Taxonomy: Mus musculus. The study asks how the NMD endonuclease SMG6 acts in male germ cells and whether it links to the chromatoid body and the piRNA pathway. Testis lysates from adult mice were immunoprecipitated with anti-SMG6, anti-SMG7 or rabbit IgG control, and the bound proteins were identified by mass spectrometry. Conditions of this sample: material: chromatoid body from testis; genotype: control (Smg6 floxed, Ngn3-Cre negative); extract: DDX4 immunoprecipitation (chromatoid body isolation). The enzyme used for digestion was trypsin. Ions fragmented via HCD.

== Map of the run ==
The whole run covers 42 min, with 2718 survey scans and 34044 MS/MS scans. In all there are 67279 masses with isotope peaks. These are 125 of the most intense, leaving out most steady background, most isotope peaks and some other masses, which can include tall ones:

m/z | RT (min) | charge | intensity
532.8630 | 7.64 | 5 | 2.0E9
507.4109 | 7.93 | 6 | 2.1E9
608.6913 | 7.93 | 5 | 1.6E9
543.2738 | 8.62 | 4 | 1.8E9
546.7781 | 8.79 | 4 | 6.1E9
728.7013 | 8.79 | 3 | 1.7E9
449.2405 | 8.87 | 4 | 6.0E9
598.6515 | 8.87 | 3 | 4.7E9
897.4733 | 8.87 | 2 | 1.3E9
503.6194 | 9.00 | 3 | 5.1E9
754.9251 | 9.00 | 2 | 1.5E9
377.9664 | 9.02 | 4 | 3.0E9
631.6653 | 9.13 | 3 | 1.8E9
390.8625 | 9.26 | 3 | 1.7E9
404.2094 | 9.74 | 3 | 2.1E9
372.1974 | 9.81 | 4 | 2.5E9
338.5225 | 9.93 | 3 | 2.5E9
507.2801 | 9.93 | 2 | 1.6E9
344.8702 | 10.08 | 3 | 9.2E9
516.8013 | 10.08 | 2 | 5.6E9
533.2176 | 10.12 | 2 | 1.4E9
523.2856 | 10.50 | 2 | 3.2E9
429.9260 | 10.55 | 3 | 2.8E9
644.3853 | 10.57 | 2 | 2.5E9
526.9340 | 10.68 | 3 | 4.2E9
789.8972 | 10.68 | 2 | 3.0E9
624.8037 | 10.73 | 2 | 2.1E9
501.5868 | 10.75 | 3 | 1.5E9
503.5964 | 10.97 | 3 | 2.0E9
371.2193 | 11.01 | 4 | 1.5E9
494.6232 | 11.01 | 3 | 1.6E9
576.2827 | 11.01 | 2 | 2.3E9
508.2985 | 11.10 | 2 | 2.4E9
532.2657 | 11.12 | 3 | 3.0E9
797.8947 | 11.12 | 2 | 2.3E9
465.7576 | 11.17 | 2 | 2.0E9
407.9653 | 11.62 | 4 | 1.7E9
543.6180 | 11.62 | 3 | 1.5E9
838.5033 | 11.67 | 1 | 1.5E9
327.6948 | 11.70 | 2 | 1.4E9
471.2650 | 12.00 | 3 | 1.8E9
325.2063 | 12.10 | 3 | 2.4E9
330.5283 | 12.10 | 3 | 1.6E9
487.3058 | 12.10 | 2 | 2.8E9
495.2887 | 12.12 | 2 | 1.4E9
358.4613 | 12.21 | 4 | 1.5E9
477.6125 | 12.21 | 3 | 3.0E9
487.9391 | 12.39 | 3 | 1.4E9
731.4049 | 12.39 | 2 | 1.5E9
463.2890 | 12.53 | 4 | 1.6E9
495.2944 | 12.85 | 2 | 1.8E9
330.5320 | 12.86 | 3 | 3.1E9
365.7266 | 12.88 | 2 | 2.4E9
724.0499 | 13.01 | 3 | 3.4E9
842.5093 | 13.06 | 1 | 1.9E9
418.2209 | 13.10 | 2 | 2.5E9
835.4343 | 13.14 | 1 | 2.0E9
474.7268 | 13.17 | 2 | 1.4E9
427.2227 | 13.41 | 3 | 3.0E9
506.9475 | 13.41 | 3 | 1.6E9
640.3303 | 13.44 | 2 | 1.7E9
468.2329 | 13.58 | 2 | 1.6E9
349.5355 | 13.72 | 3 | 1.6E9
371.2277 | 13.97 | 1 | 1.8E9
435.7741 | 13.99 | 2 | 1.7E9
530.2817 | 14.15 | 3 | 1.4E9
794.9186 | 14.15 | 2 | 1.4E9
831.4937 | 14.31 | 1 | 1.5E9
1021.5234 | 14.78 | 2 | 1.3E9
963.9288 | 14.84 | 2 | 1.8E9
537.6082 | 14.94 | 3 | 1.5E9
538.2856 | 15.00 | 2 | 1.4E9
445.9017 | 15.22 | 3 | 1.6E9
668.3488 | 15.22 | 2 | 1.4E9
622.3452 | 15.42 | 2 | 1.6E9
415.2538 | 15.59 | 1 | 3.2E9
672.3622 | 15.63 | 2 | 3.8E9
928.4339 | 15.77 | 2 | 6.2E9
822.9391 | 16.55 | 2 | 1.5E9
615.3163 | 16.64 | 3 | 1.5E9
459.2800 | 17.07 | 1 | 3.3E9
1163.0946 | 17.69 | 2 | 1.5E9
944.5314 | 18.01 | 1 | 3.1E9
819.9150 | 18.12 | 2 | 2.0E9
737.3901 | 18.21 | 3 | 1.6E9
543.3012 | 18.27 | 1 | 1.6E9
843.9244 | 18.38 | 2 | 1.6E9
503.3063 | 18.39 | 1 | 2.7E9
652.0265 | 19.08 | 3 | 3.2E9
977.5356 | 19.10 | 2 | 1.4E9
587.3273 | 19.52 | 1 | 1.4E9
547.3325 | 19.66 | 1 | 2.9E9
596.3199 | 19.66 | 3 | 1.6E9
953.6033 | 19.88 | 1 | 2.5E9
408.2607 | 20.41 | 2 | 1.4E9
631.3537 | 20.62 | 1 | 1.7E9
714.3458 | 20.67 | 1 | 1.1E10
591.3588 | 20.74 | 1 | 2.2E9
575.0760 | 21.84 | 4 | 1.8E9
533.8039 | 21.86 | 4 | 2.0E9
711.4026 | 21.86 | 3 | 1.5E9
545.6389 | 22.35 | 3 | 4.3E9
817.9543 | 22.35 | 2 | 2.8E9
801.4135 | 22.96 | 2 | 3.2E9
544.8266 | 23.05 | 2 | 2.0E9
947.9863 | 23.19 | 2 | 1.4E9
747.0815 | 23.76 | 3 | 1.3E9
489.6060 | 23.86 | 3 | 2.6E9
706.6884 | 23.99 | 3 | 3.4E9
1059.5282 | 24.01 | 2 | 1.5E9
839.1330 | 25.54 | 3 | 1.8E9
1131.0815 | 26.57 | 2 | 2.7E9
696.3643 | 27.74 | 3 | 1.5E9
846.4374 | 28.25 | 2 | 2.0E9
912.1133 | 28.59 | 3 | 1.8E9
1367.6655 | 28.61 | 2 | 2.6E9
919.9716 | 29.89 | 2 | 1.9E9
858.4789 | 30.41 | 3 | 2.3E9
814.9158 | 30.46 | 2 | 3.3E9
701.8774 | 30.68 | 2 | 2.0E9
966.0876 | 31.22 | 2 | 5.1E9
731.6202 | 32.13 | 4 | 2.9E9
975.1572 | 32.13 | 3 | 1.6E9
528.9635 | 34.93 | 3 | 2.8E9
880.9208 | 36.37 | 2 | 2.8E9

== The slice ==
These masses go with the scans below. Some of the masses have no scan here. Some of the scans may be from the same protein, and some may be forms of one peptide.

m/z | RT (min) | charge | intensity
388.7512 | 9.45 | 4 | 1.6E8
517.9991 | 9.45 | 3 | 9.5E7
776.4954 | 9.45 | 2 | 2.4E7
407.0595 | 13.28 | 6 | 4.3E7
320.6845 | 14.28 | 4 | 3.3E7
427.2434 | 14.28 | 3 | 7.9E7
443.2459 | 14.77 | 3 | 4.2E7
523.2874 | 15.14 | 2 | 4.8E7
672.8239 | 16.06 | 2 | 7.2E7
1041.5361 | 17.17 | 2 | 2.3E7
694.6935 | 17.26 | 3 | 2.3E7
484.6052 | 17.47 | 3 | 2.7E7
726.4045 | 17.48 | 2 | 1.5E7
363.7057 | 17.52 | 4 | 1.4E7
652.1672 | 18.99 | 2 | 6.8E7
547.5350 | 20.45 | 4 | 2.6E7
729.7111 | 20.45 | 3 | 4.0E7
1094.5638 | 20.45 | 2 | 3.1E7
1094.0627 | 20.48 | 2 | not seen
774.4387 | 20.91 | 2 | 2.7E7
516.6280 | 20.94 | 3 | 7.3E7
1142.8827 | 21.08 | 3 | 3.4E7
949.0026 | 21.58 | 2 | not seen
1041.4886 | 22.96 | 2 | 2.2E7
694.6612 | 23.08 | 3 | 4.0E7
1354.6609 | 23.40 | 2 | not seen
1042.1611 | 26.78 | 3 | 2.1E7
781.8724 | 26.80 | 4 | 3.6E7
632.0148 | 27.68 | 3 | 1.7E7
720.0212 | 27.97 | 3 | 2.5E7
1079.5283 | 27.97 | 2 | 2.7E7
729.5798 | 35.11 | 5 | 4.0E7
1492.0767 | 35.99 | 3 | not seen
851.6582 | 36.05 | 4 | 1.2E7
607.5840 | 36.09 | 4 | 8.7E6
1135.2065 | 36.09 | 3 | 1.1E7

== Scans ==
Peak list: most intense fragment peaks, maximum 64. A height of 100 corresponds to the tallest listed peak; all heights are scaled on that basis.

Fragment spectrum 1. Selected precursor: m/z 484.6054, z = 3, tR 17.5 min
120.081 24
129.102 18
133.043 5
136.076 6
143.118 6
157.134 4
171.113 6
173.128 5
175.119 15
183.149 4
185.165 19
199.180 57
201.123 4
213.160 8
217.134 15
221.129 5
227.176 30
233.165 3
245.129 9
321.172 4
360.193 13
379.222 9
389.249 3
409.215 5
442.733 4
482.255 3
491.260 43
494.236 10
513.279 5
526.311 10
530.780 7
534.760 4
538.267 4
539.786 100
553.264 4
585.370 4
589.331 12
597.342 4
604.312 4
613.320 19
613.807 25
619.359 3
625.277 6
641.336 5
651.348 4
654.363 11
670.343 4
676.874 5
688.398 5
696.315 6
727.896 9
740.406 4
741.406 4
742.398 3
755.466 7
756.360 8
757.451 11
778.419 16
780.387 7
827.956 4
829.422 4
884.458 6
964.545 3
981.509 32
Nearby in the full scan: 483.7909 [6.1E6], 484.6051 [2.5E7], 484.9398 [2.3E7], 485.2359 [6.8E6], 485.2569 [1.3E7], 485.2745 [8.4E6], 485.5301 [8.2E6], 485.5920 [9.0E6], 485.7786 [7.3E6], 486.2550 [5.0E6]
Proposed peptides:
1. LLFPPKDDHTLR (confident)
Annotated peaks: 175.119 -> y1; 389.249 -> y3; 526.311 -> y4; 641.336 -> y5; 321.172 -> y5^2+; 756.360 -> y6; 884.458 -> y7; 442.733 -> y7^2+; 981.509 -> y8; 491.260 -> y8^2+; 539.786 -> y9^2+; 360.193 -> y9^3+; 613.320 -> y10^2+; 409.215 -> y10^3+; 227.176 -> b2; 482.255 -> y8-H2O^2+; 530.780 -> y9-H2O^2+; 604.312 -> y10-H2O^2+; 199.180 -> a2; 217.134 -> int. FP-CO; 245.129 -> int. FP; 553.264 -> int. PPKDD; 120.081 -> imm. F

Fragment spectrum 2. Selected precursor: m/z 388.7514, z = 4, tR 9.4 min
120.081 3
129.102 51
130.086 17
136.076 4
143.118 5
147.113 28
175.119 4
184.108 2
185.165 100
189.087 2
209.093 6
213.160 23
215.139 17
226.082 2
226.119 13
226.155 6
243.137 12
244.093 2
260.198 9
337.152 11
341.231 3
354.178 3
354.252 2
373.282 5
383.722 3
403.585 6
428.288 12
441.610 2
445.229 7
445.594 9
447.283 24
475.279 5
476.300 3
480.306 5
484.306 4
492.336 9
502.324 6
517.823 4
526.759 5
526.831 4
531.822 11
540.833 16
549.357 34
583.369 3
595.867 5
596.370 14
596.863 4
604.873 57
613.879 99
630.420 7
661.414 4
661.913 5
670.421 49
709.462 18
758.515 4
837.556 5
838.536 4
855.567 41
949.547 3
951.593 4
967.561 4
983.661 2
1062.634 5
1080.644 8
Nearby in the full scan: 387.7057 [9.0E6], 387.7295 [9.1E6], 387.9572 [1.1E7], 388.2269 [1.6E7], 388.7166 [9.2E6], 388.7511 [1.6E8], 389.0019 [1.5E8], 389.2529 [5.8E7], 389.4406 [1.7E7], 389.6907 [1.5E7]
Proposed peptides:
1. IVIENKPKKELIK (confident)
Annotated peaks: 147.113 -> y1; 260.198 -> y2; 373.282 -> y3; 502.324 -> y4; 630.420 -> y5; 758.515 -> y6; 855.567 -> y7; 428.288 -> y7^2+; 983.661 -> y8; 492.336 -> y8^2+; 549.357 -> y9^2+; 613.879 -> y10^2+; 670.421 -> y11^2+; 447.283 -> y11^3+; 480.306 -> y12^3+; 213.160 -> b2; 129.102 -> y1-H2O; 130.086 -> y1-NH3; 837.556 -> y7-H2O; 838.536 -> y7-NH3; 604.873 -> y10-H2O^2+; 661.414 -> y11-H2O^2+; 661.913 -> y11-NH3^2+; 185.165 -> a2; 226.082 -> int. EN-H2O; 226.155 -> int. KP; 244.093 -> int. EN; 354.252 -> int. KPK; 709.462 -> int. PKKELI

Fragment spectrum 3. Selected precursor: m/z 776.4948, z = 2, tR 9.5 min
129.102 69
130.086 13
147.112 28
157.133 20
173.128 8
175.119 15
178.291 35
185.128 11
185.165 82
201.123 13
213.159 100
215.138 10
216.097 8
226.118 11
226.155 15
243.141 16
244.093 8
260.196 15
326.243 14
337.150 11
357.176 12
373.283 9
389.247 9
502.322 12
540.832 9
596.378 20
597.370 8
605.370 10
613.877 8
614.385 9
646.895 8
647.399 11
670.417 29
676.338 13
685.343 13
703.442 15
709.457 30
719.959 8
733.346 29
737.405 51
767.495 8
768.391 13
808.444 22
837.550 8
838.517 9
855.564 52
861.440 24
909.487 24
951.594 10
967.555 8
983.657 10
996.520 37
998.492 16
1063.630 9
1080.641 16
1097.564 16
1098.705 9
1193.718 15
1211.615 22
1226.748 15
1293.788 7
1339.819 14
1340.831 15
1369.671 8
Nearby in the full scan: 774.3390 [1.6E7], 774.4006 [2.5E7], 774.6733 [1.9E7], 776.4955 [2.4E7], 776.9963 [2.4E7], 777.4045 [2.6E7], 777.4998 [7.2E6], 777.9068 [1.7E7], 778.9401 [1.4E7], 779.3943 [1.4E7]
Same neutral mass as scan 2, in a different charge state and at about the same time. The peaks in common include that scan's y1, y2, y3, y4, y7, y8, y10^2+ and y11^2+.
Proposed peptides:
1. IVIENKPKKELIK (confident)
Annotated peaks: 147.112 -> y1; 260.196 -> y2; 373.283 -> y3; 502.322 -> y4; 855.564 -> y7; 983.657 -> y8; 1226.748 -> y10; 613.877 -> y10^2+; 1339.819 -> y11; 670.417 -> y11^2+; 213.159 -> b2; 326.243 -> b3; 646.895 -> b11^2+; 703.442 -> b12^2+; 129.102 -> y1-H2O; 130.086 -> y1-NH3; 837.550 -> y7-H2O; 185.165 -> a2; 767.495 -> prec-H2O^2+; 357.176 -> int. IEN; 596.378 -> int. PKKEL; 709.457 -> int. PKKELI; 647.399 -> b11^2+ isotope; 1340.831 -> y11 isotope

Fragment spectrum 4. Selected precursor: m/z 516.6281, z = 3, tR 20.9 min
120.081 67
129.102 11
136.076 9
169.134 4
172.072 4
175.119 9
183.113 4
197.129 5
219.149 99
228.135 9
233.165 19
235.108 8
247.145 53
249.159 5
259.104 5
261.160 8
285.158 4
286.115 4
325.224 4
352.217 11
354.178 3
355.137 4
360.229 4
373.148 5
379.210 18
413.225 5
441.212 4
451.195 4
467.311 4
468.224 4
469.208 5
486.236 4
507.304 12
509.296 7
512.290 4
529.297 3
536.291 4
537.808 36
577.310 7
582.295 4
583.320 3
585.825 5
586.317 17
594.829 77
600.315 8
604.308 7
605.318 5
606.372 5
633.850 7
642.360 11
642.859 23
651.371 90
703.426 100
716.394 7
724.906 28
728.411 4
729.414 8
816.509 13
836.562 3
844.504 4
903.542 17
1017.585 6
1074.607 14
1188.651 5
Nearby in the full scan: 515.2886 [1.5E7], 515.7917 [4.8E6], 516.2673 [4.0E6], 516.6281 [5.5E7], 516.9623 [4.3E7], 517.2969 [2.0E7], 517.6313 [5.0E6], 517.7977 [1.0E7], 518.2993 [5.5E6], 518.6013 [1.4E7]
Proposed peptides:
1. VFLNGNSLPVKGFR (confident)
Annotated peaks: 175.119 -> y1; 379.210 -> y3; 507.304 -> y4; 606.372 -> y5; 703.426 -> y6; 352.217 -> y6^2+; 816.509 -> y7; 903.542 -> y8; 1017.585 -> y9; 509.296 -> y9^2+; 1074.607 -> y10; 537.808 -> y10^2+; 1188.651 -> y11; 594.829 -> y11^2+; 651.371 -> y12^2+; 724.906 -> y13^2+; 247.145 -> b2; 360.229 -> b3; 529.297 -> y10-NH3^2+; 585.825 -> y11-H2O^2+; 586.317 -> y11-NH3^2+; 642.360 -> y12-H2O^2+; 642.859 -> y12-NH3^2+; 716.394 -> y13-NH3^2+; 219.149 -> a2; 169.134 -> int. PV-CO; 172.072 -> int. NG; 197.129 -> int. PV; 228.135 -> int. LN; 233.165 -> int. FL-CO; 259.104 -> int. GNS; 261.160 -> int. FL; 285.158 -> int. LNG; 286.115 -> int. NGN; 325.224 -> int. PVK; 373.148 -> int. NGNS; 120.081 -> imm. F

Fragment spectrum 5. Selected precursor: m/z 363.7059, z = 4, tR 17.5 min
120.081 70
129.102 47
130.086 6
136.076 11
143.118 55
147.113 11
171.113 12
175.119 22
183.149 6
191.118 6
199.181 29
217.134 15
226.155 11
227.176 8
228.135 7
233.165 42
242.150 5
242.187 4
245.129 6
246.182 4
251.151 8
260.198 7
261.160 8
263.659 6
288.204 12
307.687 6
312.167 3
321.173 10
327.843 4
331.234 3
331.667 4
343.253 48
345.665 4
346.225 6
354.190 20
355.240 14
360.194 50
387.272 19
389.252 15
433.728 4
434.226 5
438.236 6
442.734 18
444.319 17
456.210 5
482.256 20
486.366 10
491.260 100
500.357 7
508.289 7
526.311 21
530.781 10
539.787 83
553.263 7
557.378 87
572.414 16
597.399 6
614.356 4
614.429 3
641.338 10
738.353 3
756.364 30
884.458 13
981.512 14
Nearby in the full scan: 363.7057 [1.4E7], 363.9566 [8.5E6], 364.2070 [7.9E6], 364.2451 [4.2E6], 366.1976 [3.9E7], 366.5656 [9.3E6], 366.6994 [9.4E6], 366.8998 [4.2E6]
The same neutral mass as scan 1, at another charge and at about the same time. Recurring here: that scan's y5^2+, y6, y7, y7^2+, y8, y8^2+, y9^2+ and y9^3+.
Proposed peptides:
1. LLFPPKDDHTLR (confident)
Annotated peaks: 175.119 -> y1; 288.204 -> y2; 389.252 -> y3; 526.311 -> y4; 263.659 -> y4^2+; 641.338 -> y5; 321.173 -> y5^2+; 756.364 -> y6; 884.458 -> y7; 442.734 -> y7^2+; 981.512 -> y8; 491.260 -> y8^2+; 327.843 -> y8^3+; 539.787 -> y9^2+; 360.194 -> y9^3+; 227.176 -> b2; 312.167 -> y5-H2O^2+; 738.353 -> y6-H2O; 433.728 -> y7-H2O^2+; 482.256 -> y8-H2O^2+; 530.781 -> y9-H2O^2+; 199.181 -> a2; 217.134 -> int. FP-CO; 226.155 -> int. PK; 233.165 -> int. LF-CO; 245.129 -> int. FP; 261.160 -> int. LF; 438.236 -> int. PPKD; 456.210 -> int. PKDD; 553.263 -> int. PPKDD; 120.081 -> imm. F

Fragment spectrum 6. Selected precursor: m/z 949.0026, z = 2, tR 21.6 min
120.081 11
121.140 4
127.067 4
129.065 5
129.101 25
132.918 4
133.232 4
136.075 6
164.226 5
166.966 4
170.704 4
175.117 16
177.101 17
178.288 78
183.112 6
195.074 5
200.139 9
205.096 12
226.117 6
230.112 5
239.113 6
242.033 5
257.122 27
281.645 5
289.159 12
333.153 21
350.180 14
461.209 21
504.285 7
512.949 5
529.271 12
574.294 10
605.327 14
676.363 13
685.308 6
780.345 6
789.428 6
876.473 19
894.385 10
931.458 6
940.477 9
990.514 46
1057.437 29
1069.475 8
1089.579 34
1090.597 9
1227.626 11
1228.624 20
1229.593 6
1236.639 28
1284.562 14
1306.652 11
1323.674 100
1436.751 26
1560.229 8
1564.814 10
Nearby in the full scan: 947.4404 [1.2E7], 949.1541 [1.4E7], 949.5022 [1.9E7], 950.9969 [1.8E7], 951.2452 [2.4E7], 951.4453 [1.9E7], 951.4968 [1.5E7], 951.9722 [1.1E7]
Proposed peptides:
1. GFQQISFVNSIATSKGGR (confident)
Annotated peaks: 175.117 -> y1; 289.159 -> y3; 504.285 -> y5; 605.327 -> y6; 676.363 -> y7; 876.473 -> y9; 990.514 -> y10; 1089.579 -> y11; 1236.639 -> y12; 1323.674 -> y13; 1436.751 -> y14; 1564.814 -> y15; 205.096 -> b2; 333.153 -> b3; 461.209 -> b4; 574.294 -> b5; 1306.652 -> y13-NH3; 177.101 -> a2; 940.477 -> prec-NH3^2+; 120.081 -> imm. F

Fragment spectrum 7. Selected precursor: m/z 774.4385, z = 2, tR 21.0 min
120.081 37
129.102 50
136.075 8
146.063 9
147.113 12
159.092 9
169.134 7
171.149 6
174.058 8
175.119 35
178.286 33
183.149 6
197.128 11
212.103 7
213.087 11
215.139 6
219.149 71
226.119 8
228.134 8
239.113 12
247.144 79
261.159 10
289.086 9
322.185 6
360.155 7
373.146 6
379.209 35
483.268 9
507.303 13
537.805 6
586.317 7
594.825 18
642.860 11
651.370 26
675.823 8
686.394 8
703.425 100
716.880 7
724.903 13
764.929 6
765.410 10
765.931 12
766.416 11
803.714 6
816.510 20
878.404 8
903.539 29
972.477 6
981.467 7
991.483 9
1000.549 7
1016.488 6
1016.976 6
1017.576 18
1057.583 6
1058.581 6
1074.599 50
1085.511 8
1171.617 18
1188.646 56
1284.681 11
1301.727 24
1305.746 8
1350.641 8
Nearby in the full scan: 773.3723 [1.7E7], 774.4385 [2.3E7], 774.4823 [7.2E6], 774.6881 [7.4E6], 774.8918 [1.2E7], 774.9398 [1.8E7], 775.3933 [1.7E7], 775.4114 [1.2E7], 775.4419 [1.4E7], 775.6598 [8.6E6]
The same neutral mass as scan 4, in a different charge state and at about the same time. Recurring here: scan 4's y8, y9, y10, y10^2+, y11, y11^2+, y12^2+ and y13^2+.
Proposed peptides:
1. VFLNGNSLPVKGFR (confident)
Annotated peaks: 175.119 -> y1; 322.185 -> y2; 379.209 -> y3; 507.303 -> y4; 703.425 -> y6; 816.510 -> y7; 903.539 -> y8; 1017.576 -> y9; 1074.599 -> y10; 537.805 -> y10^2+; 1188.646 -> y11; 594.825 -> y11^2+; 1301.727 -> y12; 651.370 -> y12^2+; 724.903 -> y13^2+; 247.144 -> b2; 686.394 -> y6-NH3; 1000.549 -> y9-NH3; 1057.583 -> y10-NH3; 1171.617 -> y11-NH3; 586.317 -> y11-NH3^2+; 642.860 -> y12-NH3^2+; 219.149 -> a2; 765.931 -> prec-NH3^2+; 169.134 -> int. PV-CO; 197.128 -> int. PV; 228.134 -> int. LN; 261.159 -> int. FL; 373.146 -> int. NGNS; 120.081 -> imm. F; 1058.581 -> y10-NH3 isotope

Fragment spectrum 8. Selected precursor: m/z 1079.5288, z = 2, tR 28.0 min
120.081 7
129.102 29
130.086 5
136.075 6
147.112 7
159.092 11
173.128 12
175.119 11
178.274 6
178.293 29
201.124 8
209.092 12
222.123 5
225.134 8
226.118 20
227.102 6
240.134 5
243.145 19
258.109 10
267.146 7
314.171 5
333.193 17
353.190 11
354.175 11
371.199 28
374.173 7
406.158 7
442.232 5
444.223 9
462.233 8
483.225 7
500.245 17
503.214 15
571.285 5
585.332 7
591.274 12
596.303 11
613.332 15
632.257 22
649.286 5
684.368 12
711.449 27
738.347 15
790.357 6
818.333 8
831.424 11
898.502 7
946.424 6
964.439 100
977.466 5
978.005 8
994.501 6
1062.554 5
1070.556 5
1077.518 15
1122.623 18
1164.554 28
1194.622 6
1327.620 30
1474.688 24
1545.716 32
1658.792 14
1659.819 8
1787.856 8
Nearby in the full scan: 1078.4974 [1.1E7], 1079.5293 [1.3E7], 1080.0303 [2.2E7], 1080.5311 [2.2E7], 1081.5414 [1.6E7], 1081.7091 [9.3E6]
Proposed peptides:
1. NKQEIAFYSLPEFEEWK (confident)
Annotated peaks: 147.112 -> y1; 333.193 -> y2; 462.233 -> y3; 591.274 -> y4; 738.347 -> y5; 964.439 -> y7; 1077.518 -> y8; 1164.554 -> y9; 1327.620 -> y10; 1474.688 -> y11; 1545.716 -> y12; 1658.792 -> y13; 1787.856 -> y14; 243.145 -> b2; 371.199 -> b3; 500.245 -> b4; 613.332 -> b5; 684.368 -> b6; 831.424 -> b7; 994.501 -> b8; 1194.622 -> b10; 129.102 -> y1-H2O; 130.086 -> y1-NH3; 444.223 -> y3-H2O; 946.424 -> y7-H2O; 225.134 -> b2-H2O; 226.118 -> b2-NH3; 353.190 -> b3-H2O; 354.175 -> b3-NH3; 483.225 -> b4-NH3; 596.303 -> b5-NH3; 977.466 -> b8-NH3; 585.332 -> a5; 173.128 -> int. SL-CO; 201.124 -> int. SL; 209.092 -> int. PE-H2O; 227.102 -> int. PE; 258.109 -> int. QE; 314.171 -> int. EIA; 374.173 -> int. PEF; 406.158 -> int. EFE; 442.232 -> int. QEIA; 503.214 -> int. PEFE; 632.257 -> int. PEFEE; 818.333 -> int. PEFEEW; 120.081 -> imm. F; 136.075 -> imm. Y; 159.092 -> imm. W

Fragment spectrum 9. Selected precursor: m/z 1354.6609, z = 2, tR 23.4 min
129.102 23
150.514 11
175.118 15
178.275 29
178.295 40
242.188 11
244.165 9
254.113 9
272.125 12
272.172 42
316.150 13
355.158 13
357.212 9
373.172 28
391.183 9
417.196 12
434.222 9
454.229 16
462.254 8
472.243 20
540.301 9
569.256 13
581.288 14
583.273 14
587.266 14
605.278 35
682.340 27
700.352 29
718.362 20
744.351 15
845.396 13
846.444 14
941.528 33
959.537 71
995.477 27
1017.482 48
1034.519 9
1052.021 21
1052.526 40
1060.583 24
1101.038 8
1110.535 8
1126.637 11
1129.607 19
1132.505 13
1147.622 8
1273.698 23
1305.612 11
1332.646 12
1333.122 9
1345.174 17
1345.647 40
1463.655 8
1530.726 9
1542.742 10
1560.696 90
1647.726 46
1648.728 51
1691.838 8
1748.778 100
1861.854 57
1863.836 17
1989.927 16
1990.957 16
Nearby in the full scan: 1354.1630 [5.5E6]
Proposed peptides: unknown

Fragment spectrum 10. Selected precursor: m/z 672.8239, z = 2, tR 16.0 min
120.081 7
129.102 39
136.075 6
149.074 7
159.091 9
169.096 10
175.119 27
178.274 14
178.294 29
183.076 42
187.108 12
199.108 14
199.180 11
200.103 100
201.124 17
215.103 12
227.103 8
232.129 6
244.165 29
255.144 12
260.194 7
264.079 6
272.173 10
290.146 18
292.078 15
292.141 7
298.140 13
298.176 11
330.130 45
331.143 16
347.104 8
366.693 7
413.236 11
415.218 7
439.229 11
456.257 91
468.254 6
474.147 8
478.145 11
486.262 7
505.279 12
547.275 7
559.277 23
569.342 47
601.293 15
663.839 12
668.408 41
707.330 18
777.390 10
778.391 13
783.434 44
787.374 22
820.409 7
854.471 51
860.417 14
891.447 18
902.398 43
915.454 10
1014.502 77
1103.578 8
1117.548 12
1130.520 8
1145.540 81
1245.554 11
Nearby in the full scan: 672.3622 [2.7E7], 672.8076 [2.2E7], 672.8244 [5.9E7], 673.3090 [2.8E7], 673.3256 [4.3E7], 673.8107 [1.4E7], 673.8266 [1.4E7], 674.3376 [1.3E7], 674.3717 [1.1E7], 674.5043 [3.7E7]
Proposed peptides:
1. AQMC[Carbamidomethyl]ADVLPSPR (confident)
Annotated peaks: 175.119 -> y1; 272.173 -> y2; 456.257 -> y4; 569.342 -> y5; 668.408 -> y6; 783.434 -> y7; 854.471 -> y8; 1014.502 -> y9; 1145.540 -> y10; 200.103 -> b2; 331.143 -> b3; 255.144 -> y2-NH3; 439.229 -> y4-NH3; 183.076 -> b2-NH3; 474.147 -> b4-NH3; 292.078 -> int. MC[Carbamidomethyl]; 298.176 -> int. LPS; 347.104 -> int. C[Carbamidomethyl]AD; 478.145 -> int. MC[Carbamidomethyl]AD
Apparently also in the isolation window: VDDIDWDQNPK [z=2] - 215.103 -> b2; 244.165 -> y2; 330.130 -> b3; 601.293 -> y5; 787.374 -> y6; 902.398 -> y7

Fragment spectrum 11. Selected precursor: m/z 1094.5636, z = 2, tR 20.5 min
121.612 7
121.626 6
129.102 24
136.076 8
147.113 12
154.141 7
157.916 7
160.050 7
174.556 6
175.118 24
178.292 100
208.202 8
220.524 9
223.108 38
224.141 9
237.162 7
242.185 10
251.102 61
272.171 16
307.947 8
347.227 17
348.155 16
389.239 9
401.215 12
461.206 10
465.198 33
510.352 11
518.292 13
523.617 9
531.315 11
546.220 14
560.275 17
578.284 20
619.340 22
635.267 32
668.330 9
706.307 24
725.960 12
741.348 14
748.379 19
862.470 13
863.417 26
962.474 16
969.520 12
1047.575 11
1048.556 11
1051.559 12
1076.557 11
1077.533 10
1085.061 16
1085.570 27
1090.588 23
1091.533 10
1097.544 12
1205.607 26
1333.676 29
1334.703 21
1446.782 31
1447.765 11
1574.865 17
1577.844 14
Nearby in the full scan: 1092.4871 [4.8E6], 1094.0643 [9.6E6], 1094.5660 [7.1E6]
Proposed peptides:
1. SYVDLYLKDKVDETGNSLK selected as M+1 (confident)
Annotated peaks: 147.113 -> y1; 347.227 -> y3; 518.292 -> y5; 619.340 -> y6; 748.379 -> y7; 863.417 -> y8; 962.474 -> y9; 1090.588 -> y10; 1205.607 -> y11; 1333.676 -> y12; 1446.782 -> y13; 251.102 -> b2; 465.198 -> b4; 578.284 -> b5; 741.348 -> b6; 1097.544 -> b9; 129.102 -> y1-H2O; 242.185 -> y2-H2O; 560.275 -> b5-H2O; 223.108 -> a2; 1085.061 -> prec-H2O^2+; 1085.570 -> prec-NH3^2+; 136.076 -> imm. Y

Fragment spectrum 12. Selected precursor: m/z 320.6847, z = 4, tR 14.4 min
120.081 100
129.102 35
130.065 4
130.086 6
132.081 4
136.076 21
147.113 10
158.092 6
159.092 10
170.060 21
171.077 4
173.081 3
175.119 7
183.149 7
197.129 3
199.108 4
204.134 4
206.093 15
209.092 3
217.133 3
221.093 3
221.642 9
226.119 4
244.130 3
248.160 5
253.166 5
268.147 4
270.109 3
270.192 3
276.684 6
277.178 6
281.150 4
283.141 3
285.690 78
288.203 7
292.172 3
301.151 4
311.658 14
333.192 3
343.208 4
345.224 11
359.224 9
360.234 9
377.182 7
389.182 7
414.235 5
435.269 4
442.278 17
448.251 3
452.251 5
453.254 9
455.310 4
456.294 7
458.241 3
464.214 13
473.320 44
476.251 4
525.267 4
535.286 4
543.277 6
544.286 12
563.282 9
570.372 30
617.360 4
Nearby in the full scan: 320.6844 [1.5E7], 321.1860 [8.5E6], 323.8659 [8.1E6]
Proposed peptides:
1. DKYGVFPLRGK (confident)
Annotated peaks: 147.113 -> y1; 204.134 -> y2; 360.234 -> y3; 473.320 -> y4; 570.372 -> y5; 285.690 -> y5^2+; 359.224 -> y6^2+; 244.130 -> b2; 464.214 -> b4; 563.282 -> b5; 129.102 -> y1-H2O; 130.086 -> y1-NH3; 343.208 -> y3-NH3; 455.310 -> y4-H2O; 456.294 -> y4-NH3; 277.178 -> y5-NH3^2+; 226.119 -> b2-H2O; 389.182 -> b3-H2O; 535.286 -> a5; 221.093 -> int. YG; 270.192 -> int. LR; 120.081 -> imm. F; 136.076 -> imm. Y

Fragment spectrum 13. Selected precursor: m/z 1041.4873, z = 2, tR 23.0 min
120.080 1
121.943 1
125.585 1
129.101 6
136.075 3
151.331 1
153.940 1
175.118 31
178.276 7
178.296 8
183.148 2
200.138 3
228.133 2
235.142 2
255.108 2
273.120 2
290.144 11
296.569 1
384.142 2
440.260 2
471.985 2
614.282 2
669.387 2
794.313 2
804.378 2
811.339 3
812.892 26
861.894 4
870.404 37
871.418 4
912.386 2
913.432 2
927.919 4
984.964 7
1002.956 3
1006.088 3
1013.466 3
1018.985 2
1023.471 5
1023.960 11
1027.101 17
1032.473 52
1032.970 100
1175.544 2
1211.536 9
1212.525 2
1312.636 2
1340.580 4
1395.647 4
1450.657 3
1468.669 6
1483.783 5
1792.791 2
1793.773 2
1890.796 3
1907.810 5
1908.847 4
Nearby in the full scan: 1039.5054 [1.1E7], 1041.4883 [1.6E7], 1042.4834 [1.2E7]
Proposed peptides:
1. QVDDRKEWLTNFMEDR (confident)
Annotated peaks: 175.118 -> y1; 290.144 -> y2; 811.339 -> y6; 912.386 -> y7; 1211.536 -> y9; 1340.580 -> y10; 1468.669 -> y11; 812.892 -> y12^2+; 870.404 -> y13^2+; 927.919 -> y14^2+; 228.133 -> b2; 614.282 -> b5; 871.418 -> b7; 273.120 -> y2-NH3; 794.313 -> y6-NH3; 1450.657 -> y11-H2O; 804.378 -> y12-NH3^2+; 861.894 -> y13-NH3^2+; 1890.796 -> b15-NH3; 200.138 -> a2; 1032.473 -> prec-H2O^2+; 1032.970 -> prec-NH3^2+; 120.080 -> imm. F

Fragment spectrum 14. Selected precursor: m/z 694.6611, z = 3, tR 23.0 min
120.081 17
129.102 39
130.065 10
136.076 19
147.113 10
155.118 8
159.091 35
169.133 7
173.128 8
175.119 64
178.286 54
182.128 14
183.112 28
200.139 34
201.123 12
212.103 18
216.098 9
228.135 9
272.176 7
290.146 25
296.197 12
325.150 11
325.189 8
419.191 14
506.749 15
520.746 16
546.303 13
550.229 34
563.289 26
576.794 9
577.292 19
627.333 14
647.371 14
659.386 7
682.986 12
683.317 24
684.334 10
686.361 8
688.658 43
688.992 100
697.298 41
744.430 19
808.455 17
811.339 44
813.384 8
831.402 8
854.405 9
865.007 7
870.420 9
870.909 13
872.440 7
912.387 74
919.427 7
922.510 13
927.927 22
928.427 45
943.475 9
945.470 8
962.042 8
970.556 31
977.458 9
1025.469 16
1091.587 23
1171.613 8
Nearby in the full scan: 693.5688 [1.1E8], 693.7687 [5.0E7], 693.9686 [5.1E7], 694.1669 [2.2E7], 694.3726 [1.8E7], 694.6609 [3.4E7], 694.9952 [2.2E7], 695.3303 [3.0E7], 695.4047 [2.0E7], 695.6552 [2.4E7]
The same neutral mass as scan 13, at another charge and at about the same time. Shared peaks include scan 13's b2, y1, y2, y6, y7, y13^2+ and y14^2+.
Proposed peptides:
1. QVDDRKEWLTNFMEDR (confident)
Annotated peaks: 175.119 -> y1; 290.146 -> y2; 419.191 -> y3; 550.229 -> y4; 697.298 -> y5; 811.339 -> y6; 912.387 -> y7; 1025.469 -> y8; 870.420 -> y13^2+; 927.927 -> y14^2+; 977.458 -> y15^2+; 228.135 -> b2; 325.150 -> b3-H2O; 854.405 -> b7-NH3; 520.746 -> b8-NH3^2+; 576.794 -> b9-H2O^2+; 684.334 -> b11-H2O^2+; 200.139 -> a2; 688.658 -> prec-H2O^3+; 688.992 -> prec-NH3^3+; 216.098 -> int. TN; 120.081 -> imm. F; 159.091 -> imm. W; 928.427 -> y14^2+ isotope

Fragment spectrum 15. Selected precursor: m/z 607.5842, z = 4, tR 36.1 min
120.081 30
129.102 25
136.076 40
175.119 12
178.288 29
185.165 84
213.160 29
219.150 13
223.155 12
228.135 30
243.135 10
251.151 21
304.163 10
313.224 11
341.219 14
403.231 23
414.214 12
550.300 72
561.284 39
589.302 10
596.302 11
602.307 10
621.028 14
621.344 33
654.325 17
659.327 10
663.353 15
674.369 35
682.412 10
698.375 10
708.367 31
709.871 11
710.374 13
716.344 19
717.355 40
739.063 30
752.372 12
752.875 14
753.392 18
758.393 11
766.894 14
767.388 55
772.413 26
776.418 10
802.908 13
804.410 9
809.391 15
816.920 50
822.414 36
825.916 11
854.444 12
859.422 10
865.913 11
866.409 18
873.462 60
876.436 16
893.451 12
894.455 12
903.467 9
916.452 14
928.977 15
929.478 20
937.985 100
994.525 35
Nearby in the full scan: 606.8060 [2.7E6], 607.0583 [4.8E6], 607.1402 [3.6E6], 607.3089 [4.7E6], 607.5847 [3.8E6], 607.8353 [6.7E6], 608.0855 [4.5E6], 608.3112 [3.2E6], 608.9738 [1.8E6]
Proposed peptides:
1. IVGGLIELVDQLAKEAENEKMK (probable)
Annotated peaks: 589.302 -> y10^2+; 709.871 -> y12^2+; 767.388 -> y13^2+; 816.920 -> y14^2+; 873.462 -> y15^2+; 937.985 -> y16^2+; 994.525 -> y17^2+; 663.353 -> y17^3+; 739.063 -> y20^3+; 213.160 -> b2; 682.412 -> b7; 129.102 -> y1-H2O; 928.977 -> y16-H2O^2+; 929.478 -> y16-NH3^2+; 185.165 -> a2; 228.135 -> int. GGL; 313.224 -> int. LAK; 341.219 -> int. GGLI; 710.374 -> y12^2+ isotope
Apparently also in the isolation window: HIYFITGETKDQVANSAFVER [z=4] - 175.119 -> y1; 251.151 -> b2; 304.163 -> y2; 403.231 -> y3; 414.214 -> b3; 550.300 -> y4; 561.284 -> b4; 674.369 -> b5; 708.367 -> y6; 822.414 -> y7; 893.451 -> y8

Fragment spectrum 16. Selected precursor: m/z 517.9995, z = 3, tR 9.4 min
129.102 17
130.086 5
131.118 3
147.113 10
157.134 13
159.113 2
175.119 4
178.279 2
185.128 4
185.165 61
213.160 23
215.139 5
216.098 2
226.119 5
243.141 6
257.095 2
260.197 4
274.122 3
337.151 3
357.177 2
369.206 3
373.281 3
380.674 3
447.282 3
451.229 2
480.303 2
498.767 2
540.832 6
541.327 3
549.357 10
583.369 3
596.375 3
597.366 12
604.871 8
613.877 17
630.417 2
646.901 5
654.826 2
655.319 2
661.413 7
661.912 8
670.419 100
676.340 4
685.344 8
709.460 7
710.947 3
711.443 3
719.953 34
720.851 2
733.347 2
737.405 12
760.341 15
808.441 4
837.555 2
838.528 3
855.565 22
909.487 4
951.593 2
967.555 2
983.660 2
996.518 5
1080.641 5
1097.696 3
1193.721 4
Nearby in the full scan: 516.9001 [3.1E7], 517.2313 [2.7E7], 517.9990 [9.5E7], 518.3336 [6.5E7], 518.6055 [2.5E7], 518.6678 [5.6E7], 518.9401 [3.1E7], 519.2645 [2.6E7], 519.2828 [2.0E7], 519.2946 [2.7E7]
The same neutral mass as scan 2, at another charge and at about the same time. The peaks in common include that scan's y5, y7, y8, y9^2+, y10^2+, y11^2+, y11^3+ and y12^3+.
Proposed peptides:
1. IVIENKPKKELIK (confident)
Annotated peaks: 147.113 -> y1; 260.197 -> y2; 373.281 -> y3; 630.417 -> y5; 855.565 -> y7; 983.660 -> y8; 1097.696 -> y9; 549.357 -> y9^2+; 613.877 -> y10^2+; 670.419 -> y11^2+; 447.282 -> y11^3+; 719.953 -> y12^2+; 480.303 -> y12^3+; 213.160 -> b2; 646.901 -> b11^2+; 129.102 -> y1-H2O; 130.086 -> y1-NH3; 837.555 -> y7-H2O; 604.871 -> y10-H2O^2+; 661.413 -> y11-H2O^2+; 661.912 -> y11-NH3^2+; 710.947 -> y12-H2O^2+; 711.443 -> y12-NH3^2+; 185.165 -> a2; 357.177 -> int. IEN; 596.375 -> int. PKKEL; 709.460 -> int. PKKELI

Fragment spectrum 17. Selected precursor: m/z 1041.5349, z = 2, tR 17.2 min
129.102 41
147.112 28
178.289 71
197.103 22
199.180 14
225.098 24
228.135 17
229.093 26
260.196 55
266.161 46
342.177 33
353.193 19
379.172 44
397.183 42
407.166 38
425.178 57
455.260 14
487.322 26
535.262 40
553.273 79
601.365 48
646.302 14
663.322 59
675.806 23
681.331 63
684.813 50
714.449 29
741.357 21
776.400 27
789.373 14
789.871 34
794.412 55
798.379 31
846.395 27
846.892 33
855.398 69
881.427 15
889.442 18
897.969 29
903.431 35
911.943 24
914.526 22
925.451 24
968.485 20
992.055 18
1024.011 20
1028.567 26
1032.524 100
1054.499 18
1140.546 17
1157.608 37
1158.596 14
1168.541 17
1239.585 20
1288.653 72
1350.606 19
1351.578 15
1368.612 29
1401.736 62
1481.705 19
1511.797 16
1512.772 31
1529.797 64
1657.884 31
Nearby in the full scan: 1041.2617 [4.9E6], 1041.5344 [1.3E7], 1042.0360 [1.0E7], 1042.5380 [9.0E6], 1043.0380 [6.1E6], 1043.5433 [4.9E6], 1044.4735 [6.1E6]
Proposed peptides:
1. EASHKQIMENAEINNIIK (confident)
Annotated peaks: 147.112 -> y1; 260.196 -> y2; 487.322 -> y4; 601.365 -> y5; 714.449 -> y6; 914.526 -> y8; 1028.567 -> y9; 1157.608 -> y10; 1288.653 -> y11; 1401.736 -> y12; 1529.797 -> y13; 1657.884 -> y14; 897.969 -> y15^2+; 425.178 -> b4; 553.273 -> b5; 681.331 -> b6; 794.412 -> b7; 925.451 -> b8; 1054.499 -> b9; 1168.541 -> b10; 1239.585 -> b11; 1368.612 -> b12; 684.813 -> b12^2+; 1481.705 -> b13; 741.357 -> b13^2+; 798.379 -> b14^2+; 855.398 -> b15^2+; 911.943 -> b16^2+; 968.485 -> b17^2+; 129.102 -> y1-H2O; 1511.797 -> y13-H2O; 1512.772 -> y13-NH3; 407.166 -> b4-H2O; 535.262 -> b5-H2O; 663.322 -> b6-H2O; 776.400 -> b7-H2O; 1350.606 -> b12-H2O; 1351.578 -> b12-NH3; 675.806 -> b12-H2O^2+; 789.373 -> b14-H2O^2+; 789.871 -> b14-NH3^2+; 846.395 -> b15-H2O^2+; 846.892 -> b15-NH3^2+; 903.431 -> b16-NH3^2+; 397.183 -> a4; 1140.546 -> a10; 1032.524 -> prec-H2O^2+; 197.103 -> int. SH-CO; 225.098 -> int. SH; 228.135 -> int. IN; 229.093 -> int. NN; 266.161 -> int. HK; 342.177 -> int. INN; 353.193 -> int. SHK; 455.260 -> int. INNI

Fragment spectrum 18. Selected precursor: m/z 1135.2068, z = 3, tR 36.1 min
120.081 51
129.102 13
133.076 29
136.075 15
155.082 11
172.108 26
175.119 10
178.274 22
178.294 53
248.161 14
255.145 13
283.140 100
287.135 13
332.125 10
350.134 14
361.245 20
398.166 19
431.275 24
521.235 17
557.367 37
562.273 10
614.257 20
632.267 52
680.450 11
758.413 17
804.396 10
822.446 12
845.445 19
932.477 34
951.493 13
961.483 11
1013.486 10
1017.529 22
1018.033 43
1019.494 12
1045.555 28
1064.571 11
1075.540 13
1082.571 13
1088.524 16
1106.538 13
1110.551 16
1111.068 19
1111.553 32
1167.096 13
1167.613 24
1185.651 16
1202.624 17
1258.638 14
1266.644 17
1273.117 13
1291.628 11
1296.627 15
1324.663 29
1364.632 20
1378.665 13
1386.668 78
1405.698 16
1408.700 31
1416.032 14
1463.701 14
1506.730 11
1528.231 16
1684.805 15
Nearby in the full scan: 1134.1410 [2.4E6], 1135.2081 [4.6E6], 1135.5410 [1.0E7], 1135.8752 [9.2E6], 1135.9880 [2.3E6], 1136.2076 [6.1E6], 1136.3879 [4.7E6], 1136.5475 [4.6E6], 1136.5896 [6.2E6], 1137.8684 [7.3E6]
Proposed peptides:
1. FSDPGQPMSFVLEFHFEPNDYFTNPVLTK (probable)
Annotated peaks: 248.161 -> y2; 361.245 -> y3; 557.367 -> y5; 1082.571 -> y9; 1408.700 -> y12; 1684.805 -> y14; 1386.668 -> y23^2+; 350.134 -> b3; 632.267 -> b6; 129.102 -> y1-H2O; 1064.571 -> y9-H2O; 332.125 -> b3-H2O; 614.257 -> b6-H2O; 283.140 -> int. PGQ; 398.166 -> int. DPGQ; 562.273 -> int. PMSFV; 120.081 -> imm. F; 136.075 -> imm. Y

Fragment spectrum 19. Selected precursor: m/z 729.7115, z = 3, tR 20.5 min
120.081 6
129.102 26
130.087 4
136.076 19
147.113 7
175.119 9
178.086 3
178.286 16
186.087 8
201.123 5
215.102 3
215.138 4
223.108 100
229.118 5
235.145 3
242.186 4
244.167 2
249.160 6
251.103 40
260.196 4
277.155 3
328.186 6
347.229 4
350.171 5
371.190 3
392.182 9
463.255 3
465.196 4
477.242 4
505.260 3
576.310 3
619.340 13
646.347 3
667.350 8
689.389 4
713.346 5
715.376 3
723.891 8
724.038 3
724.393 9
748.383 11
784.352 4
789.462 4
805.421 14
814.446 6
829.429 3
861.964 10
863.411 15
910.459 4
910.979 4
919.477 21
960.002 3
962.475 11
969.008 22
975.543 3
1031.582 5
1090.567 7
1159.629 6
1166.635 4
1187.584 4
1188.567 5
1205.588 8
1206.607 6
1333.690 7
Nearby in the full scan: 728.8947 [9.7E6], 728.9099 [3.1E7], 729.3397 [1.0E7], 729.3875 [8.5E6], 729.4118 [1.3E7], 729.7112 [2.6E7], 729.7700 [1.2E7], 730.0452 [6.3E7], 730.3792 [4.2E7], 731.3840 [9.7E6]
Proposed peptides:
1. SYVDLYLKDKVDETGNSLK (confident)
Annotated peaks: 147.113 -> y1; 260.196 -> y2; 347.229 -> y3; 619.340 -> y6; 748.383 -> y7; 863.411 -> y8; 962.475 -> y9; 1090.567 -> y10; 1205.588 -> y11; 1333.690 -> y12; 667.350 -> y12^2+; 723.891 -> y13^2+; 805.421 -> y14^2+; 861.964 -> y15^2+; 919.477 -> y16^2+; 969.008 -> y17^2+; 646.347 -> y17^3+; 251.103 -> b2; 350.171 -> b3; 465.196 -> b4; 129.102 -> y1-H2O; 130.087 -> y1-NH3; 242.186 -> y2-H2O; 1187.584 -> y11-H2O; 1188.567 -> y11-NH3; 715.376 -> y13-NH3^2+; 960.002 -> y17-H2O^2+; 223.108 -> a2; 724.038 -> prec-NH3^3+; 201.123 -> int. SL; 215.102 -> int. VD; 229.118 -> int. DL; 249.160 -> int. LY-CO; 277.155 -> int. LY; 328.186 -> int. VDL; 392.182 -> int. DLY; 505.260 -> int. DLYL; 136.076 -> imm. Y; 724.393 -> y13^2+ isotope

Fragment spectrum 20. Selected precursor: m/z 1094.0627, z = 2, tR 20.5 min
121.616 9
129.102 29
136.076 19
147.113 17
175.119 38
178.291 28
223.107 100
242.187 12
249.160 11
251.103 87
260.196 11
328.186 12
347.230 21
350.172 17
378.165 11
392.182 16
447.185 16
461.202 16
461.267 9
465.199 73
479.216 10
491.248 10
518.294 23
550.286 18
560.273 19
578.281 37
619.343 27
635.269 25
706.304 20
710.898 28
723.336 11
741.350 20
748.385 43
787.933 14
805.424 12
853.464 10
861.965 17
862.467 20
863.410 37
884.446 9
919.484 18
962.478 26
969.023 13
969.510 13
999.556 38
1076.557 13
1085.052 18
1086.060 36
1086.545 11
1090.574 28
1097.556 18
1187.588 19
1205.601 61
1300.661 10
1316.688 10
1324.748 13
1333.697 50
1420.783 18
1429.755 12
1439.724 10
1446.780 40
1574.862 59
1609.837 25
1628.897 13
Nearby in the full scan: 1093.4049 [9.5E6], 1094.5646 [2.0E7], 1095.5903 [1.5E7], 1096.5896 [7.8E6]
The same neutral mass as scan 19, in a different charge state and at about the same time. Shared peaks include scan 19's y9, y10, y11, y12, y14^2+, y15^2+, y16^2+ and y17^2+.
Proposed peptides:
1. SYVDLYLKDKVDETGNSLK (confident)
Annotated peaks: 147.113 -> y1; 260.196 -> y2; 347.230 -> y3; 461.267 -> y4; 518.294 -> y5; 619.343 -> y6; 748.385 -> y7; 863.410 -> y8; 962.478 -> y9; 1090.574 -> y10; 1205.601 -> y11; 1333.697 -> y12; 1446.780 -> y13; 1609.837 -> y14; 805.424 -> y14^2+; 861.965 -> y15^2+; 919.484 -> y16^2+; 969.023 -> y17^2+; 251.103 -> b2; 350.172 -> b3; 465.199 -> b4; 578.281 -> b5; 741.350 -> b6; 1097.556 -> b9; 129.102 -> y1-H2O; 242.187 -> y2-H2O; 1187.588 -> y11-H2O; 1429.755 -> y13-NH3; 853.464 -> y15-NH3^2+; 447.185 -> b4-H2O; 560.273 -> b5-H2O; 723.336 -> b6-H2O; 223.107 -> a2; 550.286 -> a5; 1085.052 -> prec-H2O^2+; 328.186 -> int. VDL; 378.165 -> int. YVD; 392.182 -> int. DLY; 491.248 -> int. YVDL; 136.076 -> imm. Y; 862.467 -> y15^2+ isotope

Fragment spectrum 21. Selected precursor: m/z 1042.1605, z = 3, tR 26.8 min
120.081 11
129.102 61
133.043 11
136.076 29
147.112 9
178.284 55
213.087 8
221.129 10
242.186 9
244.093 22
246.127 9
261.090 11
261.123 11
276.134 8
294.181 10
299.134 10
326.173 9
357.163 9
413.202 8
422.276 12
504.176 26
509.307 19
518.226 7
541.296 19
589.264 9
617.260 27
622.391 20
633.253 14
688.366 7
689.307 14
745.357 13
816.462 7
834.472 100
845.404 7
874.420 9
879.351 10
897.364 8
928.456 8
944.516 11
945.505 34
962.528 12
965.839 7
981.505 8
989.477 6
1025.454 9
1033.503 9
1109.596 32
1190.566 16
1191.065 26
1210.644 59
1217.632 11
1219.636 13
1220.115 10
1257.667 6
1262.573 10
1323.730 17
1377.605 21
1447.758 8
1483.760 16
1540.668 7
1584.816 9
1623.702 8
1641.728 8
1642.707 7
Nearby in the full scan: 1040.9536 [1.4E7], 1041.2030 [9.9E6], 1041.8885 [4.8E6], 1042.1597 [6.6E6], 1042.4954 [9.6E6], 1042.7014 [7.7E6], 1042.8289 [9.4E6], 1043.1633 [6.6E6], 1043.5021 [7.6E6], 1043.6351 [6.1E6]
Proposed peptides:
1. AGDMELKPFSGEDYTC[Carbamidomethyl]ITFQPDLSKFK (confident)
Annotated peaks: 147.112 -> y1; 294.181 -> y2; 422.276 -> y3; 509.307 -> y4; 622.391 -> y5; 834.472 -> y7; 962.528 -> y8; 1109.596 -> y9; 1210.644 -> y10; 1323.730 -> y11; 1483.760 -> y12; 1584.816 -> y13; 1190.566 -> y20^2+; 244.093 -> b3; 504.176 -> b5; 617.260 -> b6; 745.357 -> b7; 989.477 -> b9; 1262.573 -> b12; 1377.605 -> b13; 689.307 -> b13^2+; 1540.668 -> b14; 1641.728 -> b15; 129.102 -> y1-H2O; 816.462 -> y7-H2O; 944.516 -> y8-H2O; 945.505 -> y8-NH3; 1623.702 -> b15-H2O; 589.264 -> a6; 213.087 -> int. PD; 242.186 -> int. LK; 261.090 -> int. ME; 276.134 -> int. FQ; 326.173 -> int. PDL; 413.202 -> int. PDLS; 518.226 -> int. PFSGE; 541.296 -> int. PDLSK; 633.253 -> int. PFSGED; 688.366 -> int. PDLSKF; 120.081 -> imm. F; 133.043 -> imm. C(cam); 136.076 -> imm. Y; 1191.065 -> y20^2+ isotope

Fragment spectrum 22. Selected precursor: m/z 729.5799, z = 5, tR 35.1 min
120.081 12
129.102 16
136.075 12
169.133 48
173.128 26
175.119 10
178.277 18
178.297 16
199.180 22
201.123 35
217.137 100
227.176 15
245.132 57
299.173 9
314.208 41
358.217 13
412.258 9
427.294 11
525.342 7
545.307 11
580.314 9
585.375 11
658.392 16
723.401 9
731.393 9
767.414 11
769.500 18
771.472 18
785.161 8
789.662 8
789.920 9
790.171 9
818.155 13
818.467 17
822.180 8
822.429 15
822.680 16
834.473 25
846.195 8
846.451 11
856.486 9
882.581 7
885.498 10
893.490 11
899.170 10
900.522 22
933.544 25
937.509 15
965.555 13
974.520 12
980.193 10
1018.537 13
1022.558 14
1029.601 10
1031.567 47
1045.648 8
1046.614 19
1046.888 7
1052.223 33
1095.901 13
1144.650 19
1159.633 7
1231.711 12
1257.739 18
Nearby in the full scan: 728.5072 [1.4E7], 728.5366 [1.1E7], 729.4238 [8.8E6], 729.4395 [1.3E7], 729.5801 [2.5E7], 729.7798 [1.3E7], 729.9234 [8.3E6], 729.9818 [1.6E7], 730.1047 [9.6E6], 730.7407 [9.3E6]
Proposed peptides:
1. IMIMTDQDQDGSHIKGLLINFIHHNWPSLLR selected as M+1 (confident)
Annotated peaks: 175.119 -> y1; 585.375 -> y5; 771.472 -> y6; 885.498 -> y7; 1022.558 -> y8; 1159.633 -> y9; 580.314 -> y9^2+; 767.414 -> y12^2+; 965.555 -> y16^2+; 1029.601 -> y17^2+; 856.486 -> y22^3+; 899.170 -> y23^3+; 937.509 -> y24^3+; 980.193 -> y25^3+; 1018.537 -> y26^3+; 1052.223 -> y27^3+; 1095.901 -> y28^3+; 245.132 -> b2; 358.217 -> b3; 217.137 -> a2; 314.208 -> int. SLL; 120.081 -> imm. F

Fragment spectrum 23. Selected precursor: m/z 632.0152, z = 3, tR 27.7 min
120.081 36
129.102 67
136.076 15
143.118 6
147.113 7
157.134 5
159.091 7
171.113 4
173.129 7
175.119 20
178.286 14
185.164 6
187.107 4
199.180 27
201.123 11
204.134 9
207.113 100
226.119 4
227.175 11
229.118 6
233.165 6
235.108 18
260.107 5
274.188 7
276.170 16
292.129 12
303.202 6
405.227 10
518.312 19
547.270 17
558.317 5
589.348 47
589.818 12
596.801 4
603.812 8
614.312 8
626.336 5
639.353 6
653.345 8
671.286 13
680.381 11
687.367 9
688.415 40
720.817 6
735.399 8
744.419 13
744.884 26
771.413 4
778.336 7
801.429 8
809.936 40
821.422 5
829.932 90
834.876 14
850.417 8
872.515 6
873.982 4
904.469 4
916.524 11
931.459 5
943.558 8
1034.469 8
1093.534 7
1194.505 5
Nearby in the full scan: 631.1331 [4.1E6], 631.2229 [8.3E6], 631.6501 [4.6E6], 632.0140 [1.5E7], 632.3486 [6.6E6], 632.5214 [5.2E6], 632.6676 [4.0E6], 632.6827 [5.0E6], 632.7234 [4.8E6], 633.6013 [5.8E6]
Proposed peptides:
1. FKMQSLDKDIVALMVR (confident)
Annotated peaks: 175.119 -> y1; 274.188 -> y2; 405.227 -> y3; 518.312 -> y4; 589.348 -> y5; 688.415 -> y6; 916.524 -> y8; 680.381 -> y12^2+; 744.419 -> y13^2+; 809.936 -> y14^2+; 873.982 -> y15^2+; 276.170 -> b2; 850.417 -> b7; 1093.534 -> b9; 547.270 -> b9^2+; 603.812 -> b10^2+; 653.345 -> b11^2+; 801.429 -> y14-NH3^2+; 626.336 -> prec-NH3^3+; 120.081 -> imm. F
Apparently also in the isolation window: SFGLDDDSLAKLAEQVGK [z=3] - 147.113 -> y1; 204.134 -> y2; 235.108 -> b2; 292.129 -> b3; 303.202 -> y3; 872.515 -> y8; 943.558 -> y9

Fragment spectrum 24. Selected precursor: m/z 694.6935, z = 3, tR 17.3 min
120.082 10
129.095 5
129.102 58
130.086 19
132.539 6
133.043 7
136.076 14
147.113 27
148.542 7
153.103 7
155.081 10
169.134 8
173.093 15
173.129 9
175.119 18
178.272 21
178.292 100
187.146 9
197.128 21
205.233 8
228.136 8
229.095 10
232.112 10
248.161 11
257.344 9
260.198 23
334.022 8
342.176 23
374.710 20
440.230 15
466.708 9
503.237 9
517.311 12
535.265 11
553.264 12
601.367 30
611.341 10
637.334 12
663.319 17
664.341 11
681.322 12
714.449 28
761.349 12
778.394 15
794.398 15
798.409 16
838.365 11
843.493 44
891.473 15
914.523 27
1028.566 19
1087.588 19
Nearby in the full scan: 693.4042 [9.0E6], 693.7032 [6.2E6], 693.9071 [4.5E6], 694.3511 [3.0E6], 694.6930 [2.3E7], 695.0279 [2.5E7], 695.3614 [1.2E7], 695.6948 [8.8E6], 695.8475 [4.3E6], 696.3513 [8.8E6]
Same neutral mass as scan 17, at another charge and at about the same time. Recurring here: that scan's b5, b6, y1, y2, y5, y6, y8 and y9.
Proposed peptides:
1. EASHKQIMENAEINNIIK (confident)
Annotated peaks: 147.113 -> y1; 260.198 -> y2; 187.146 -> y3^2+; 601.367 -> y5; 714.449 -> y6; 843.493 -> y7; 914.523 -> y8; 1028.566 -> y9; 553.264 -> b5; 681.322 -> b6; 129.102 -> y1-H2O; 130.086 -> y1-NH3; 535.265 -> b5-H2O; 663.319 -> b6-H2O; 173.093 -> a2; 342.176 -> int. INN

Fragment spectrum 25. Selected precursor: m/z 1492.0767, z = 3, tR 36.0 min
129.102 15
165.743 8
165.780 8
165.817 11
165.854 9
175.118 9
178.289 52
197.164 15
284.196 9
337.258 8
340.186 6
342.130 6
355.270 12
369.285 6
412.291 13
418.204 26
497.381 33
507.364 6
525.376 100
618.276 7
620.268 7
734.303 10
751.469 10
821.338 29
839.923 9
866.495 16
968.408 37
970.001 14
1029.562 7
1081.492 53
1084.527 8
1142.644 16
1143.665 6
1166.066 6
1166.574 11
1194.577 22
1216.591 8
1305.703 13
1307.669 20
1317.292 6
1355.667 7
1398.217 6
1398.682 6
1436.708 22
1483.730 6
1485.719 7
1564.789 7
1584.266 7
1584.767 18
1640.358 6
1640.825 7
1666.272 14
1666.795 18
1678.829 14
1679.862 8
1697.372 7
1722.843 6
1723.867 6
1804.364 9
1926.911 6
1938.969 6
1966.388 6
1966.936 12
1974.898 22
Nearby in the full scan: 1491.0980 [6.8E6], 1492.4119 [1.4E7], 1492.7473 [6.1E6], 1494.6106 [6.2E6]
Proposed peptides:
1. KLLGLPEDYLYGQSTSYLTYNDFINKELILFSNSDNER selected as M+1 (confident)
Annotated peaks: 175.118 -> y1; 418.204 -> y3; 620.268 -> y5; 734.303 -> y6; 821.338 -> y7; 968.408 -> y8; 1081.492 -> y9; 1194.577 -> y10; 1307.669 -> y11; 1436.708 -> y12; 1564.789 -> y13; 1678.829 -> y14; 1938.969 -> y16; 970.001 -> y16^2+; 1084.527 -> y18^2+; 1166.066 -> y19^2+; 1216.591 -> y20^2+; 1584.767 -> y27^2+; 1666.272 -> y28^2+; 1722.843 -> y29^2+; 1804.364 -> y30^2+; 1974.898 -> y33^2+; 355.270 -> b3; 412.291 -> b4; 525.376 -> b5; 751.469 -> b7; 866.495 -> b8; 1029.562 -> b9; 1142.644 -> b10; 1305.703 -> b11; 839.923 -> b15^2+; 1398.217 -> b24^2+; 1640.358 -> b28^2+; 1483.730 -> y25-NH3^2+; 1966.388 -> y33-NH3^2+; 337.258 -> b3-H2O; 507.364 -> b5-H2O; 497.381 -> a5; 1485.719 -> prec-H2O^3+; 284.196 -> int. LLG; 340.186 -> int. LPE; 342.130 -> int. PED; 618.276 -> int. PEDYL; 1166.574 -> y19^2+ isotope

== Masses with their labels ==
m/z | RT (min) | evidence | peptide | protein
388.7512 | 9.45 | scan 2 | IVIENKPKKELIK | Top2a
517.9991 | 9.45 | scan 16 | IVIENKPKKELIK | Top2a
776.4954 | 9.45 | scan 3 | IVIENKPKKELIK | Top2a
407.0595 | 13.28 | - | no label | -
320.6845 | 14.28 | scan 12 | DKYGVFPLRGK | Top2a
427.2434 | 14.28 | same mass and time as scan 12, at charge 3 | DKYGVFPLRGK | Top2a
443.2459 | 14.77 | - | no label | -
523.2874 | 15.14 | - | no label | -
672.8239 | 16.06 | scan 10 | AQMC[Carbamidomethyl]ADVLPSPR | Top2a
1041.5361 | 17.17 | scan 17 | EASHKQIMENAEINNIIK | Top2a (or a close relative)
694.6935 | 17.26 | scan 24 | EASHKQIMENAEINNIIK | Top2a (or a close relative)
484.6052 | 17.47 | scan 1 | LLFPPKDDHTLR | Top2a
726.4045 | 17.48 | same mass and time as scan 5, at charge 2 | LLFPPKDDHTLR | Top2a
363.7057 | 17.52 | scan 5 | LLFPPKDDHTLR | Top2a
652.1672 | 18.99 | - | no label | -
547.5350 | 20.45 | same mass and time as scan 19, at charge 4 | SYVDLYLKDKVDETGNSLK | Top2a
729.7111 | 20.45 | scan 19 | SYVDLYLKDKVDETGNSLK | Top2a
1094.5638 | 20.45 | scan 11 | SYVDLYLKDKVDETGNSLK selected as M+1 | Top2a
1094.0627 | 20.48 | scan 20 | SYVDLYLKDKVDETGNSLK | Top2a
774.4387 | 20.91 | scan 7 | VFLNGNSLPVKGFR | Top2a
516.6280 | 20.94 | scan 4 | VFLNGNSLPVKGFR | Top2a
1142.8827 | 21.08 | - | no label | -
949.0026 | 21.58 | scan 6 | GFQQISFVNSIATSKGGR | Top2a
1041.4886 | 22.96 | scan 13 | QVDDRKEWLTNFMEDR | Top2a
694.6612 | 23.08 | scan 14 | QVDDRKEWLTNFMEDR | Top2a
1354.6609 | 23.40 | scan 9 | no label | -
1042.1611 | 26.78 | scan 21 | AGDMELKPFSGEDYTC[Carbamidomethyl]ITFQPDLSKFK | Top2a
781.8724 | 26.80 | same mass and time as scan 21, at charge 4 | AGDMELKPFSGEDYTC[Carbamidomethyl]ITFQPDLSKFK | Top2a
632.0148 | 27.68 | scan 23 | FKMQSLDKDIVALMVR | Top2a
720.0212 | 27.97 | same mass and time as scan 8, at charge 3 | NKQEIAFYSLPEFEEWK | Top2a
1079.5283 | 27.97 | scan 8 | NKQEIAFYSLPEFEEWK | Top2a
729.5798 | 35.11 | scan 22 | IMIMTDQDQDGSHIKGLLINFIHHNWPSLLR selected as M+1 | Top2a
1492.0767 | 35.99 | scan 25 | KLLGLPEDYLYGQSTSYLTYNDFINKELILFSNSDNER selected as M+1 | Top2a
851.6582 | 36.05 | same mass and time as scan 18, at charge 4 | FSDPGQPMSFVLEFHFEPNDYFTNPVLTK | Nap1l4
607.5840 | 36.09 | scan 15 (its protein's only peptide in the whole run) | IVGGLIELVDQLAKEAENEKMK | Ift20 (rests on one peptide)
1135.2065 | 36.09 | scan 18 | FSDPGQPMSFVLEFHFEPNDYFTNPVLTK | Nap1l4

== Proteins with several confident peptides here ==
- Scans 1, 2, 3, 4, 5, 6, 7, 8, 10, 11, 12, 13, 14, 16, 17, 19, 20, 21, 22, 23, 24 and 25: 14 peptides of DNA topoisomerase 2-alpha (Top2a, Q01320). These scans cover residues 200-240, 254-286, 306-323, 478-488, 494-511, 535-565, 582-598, 656-671, 675-712, 815-826, 1062-1074 and 1202-1213 of its 1528 residues. 1 of the peptides could also come from a close relative.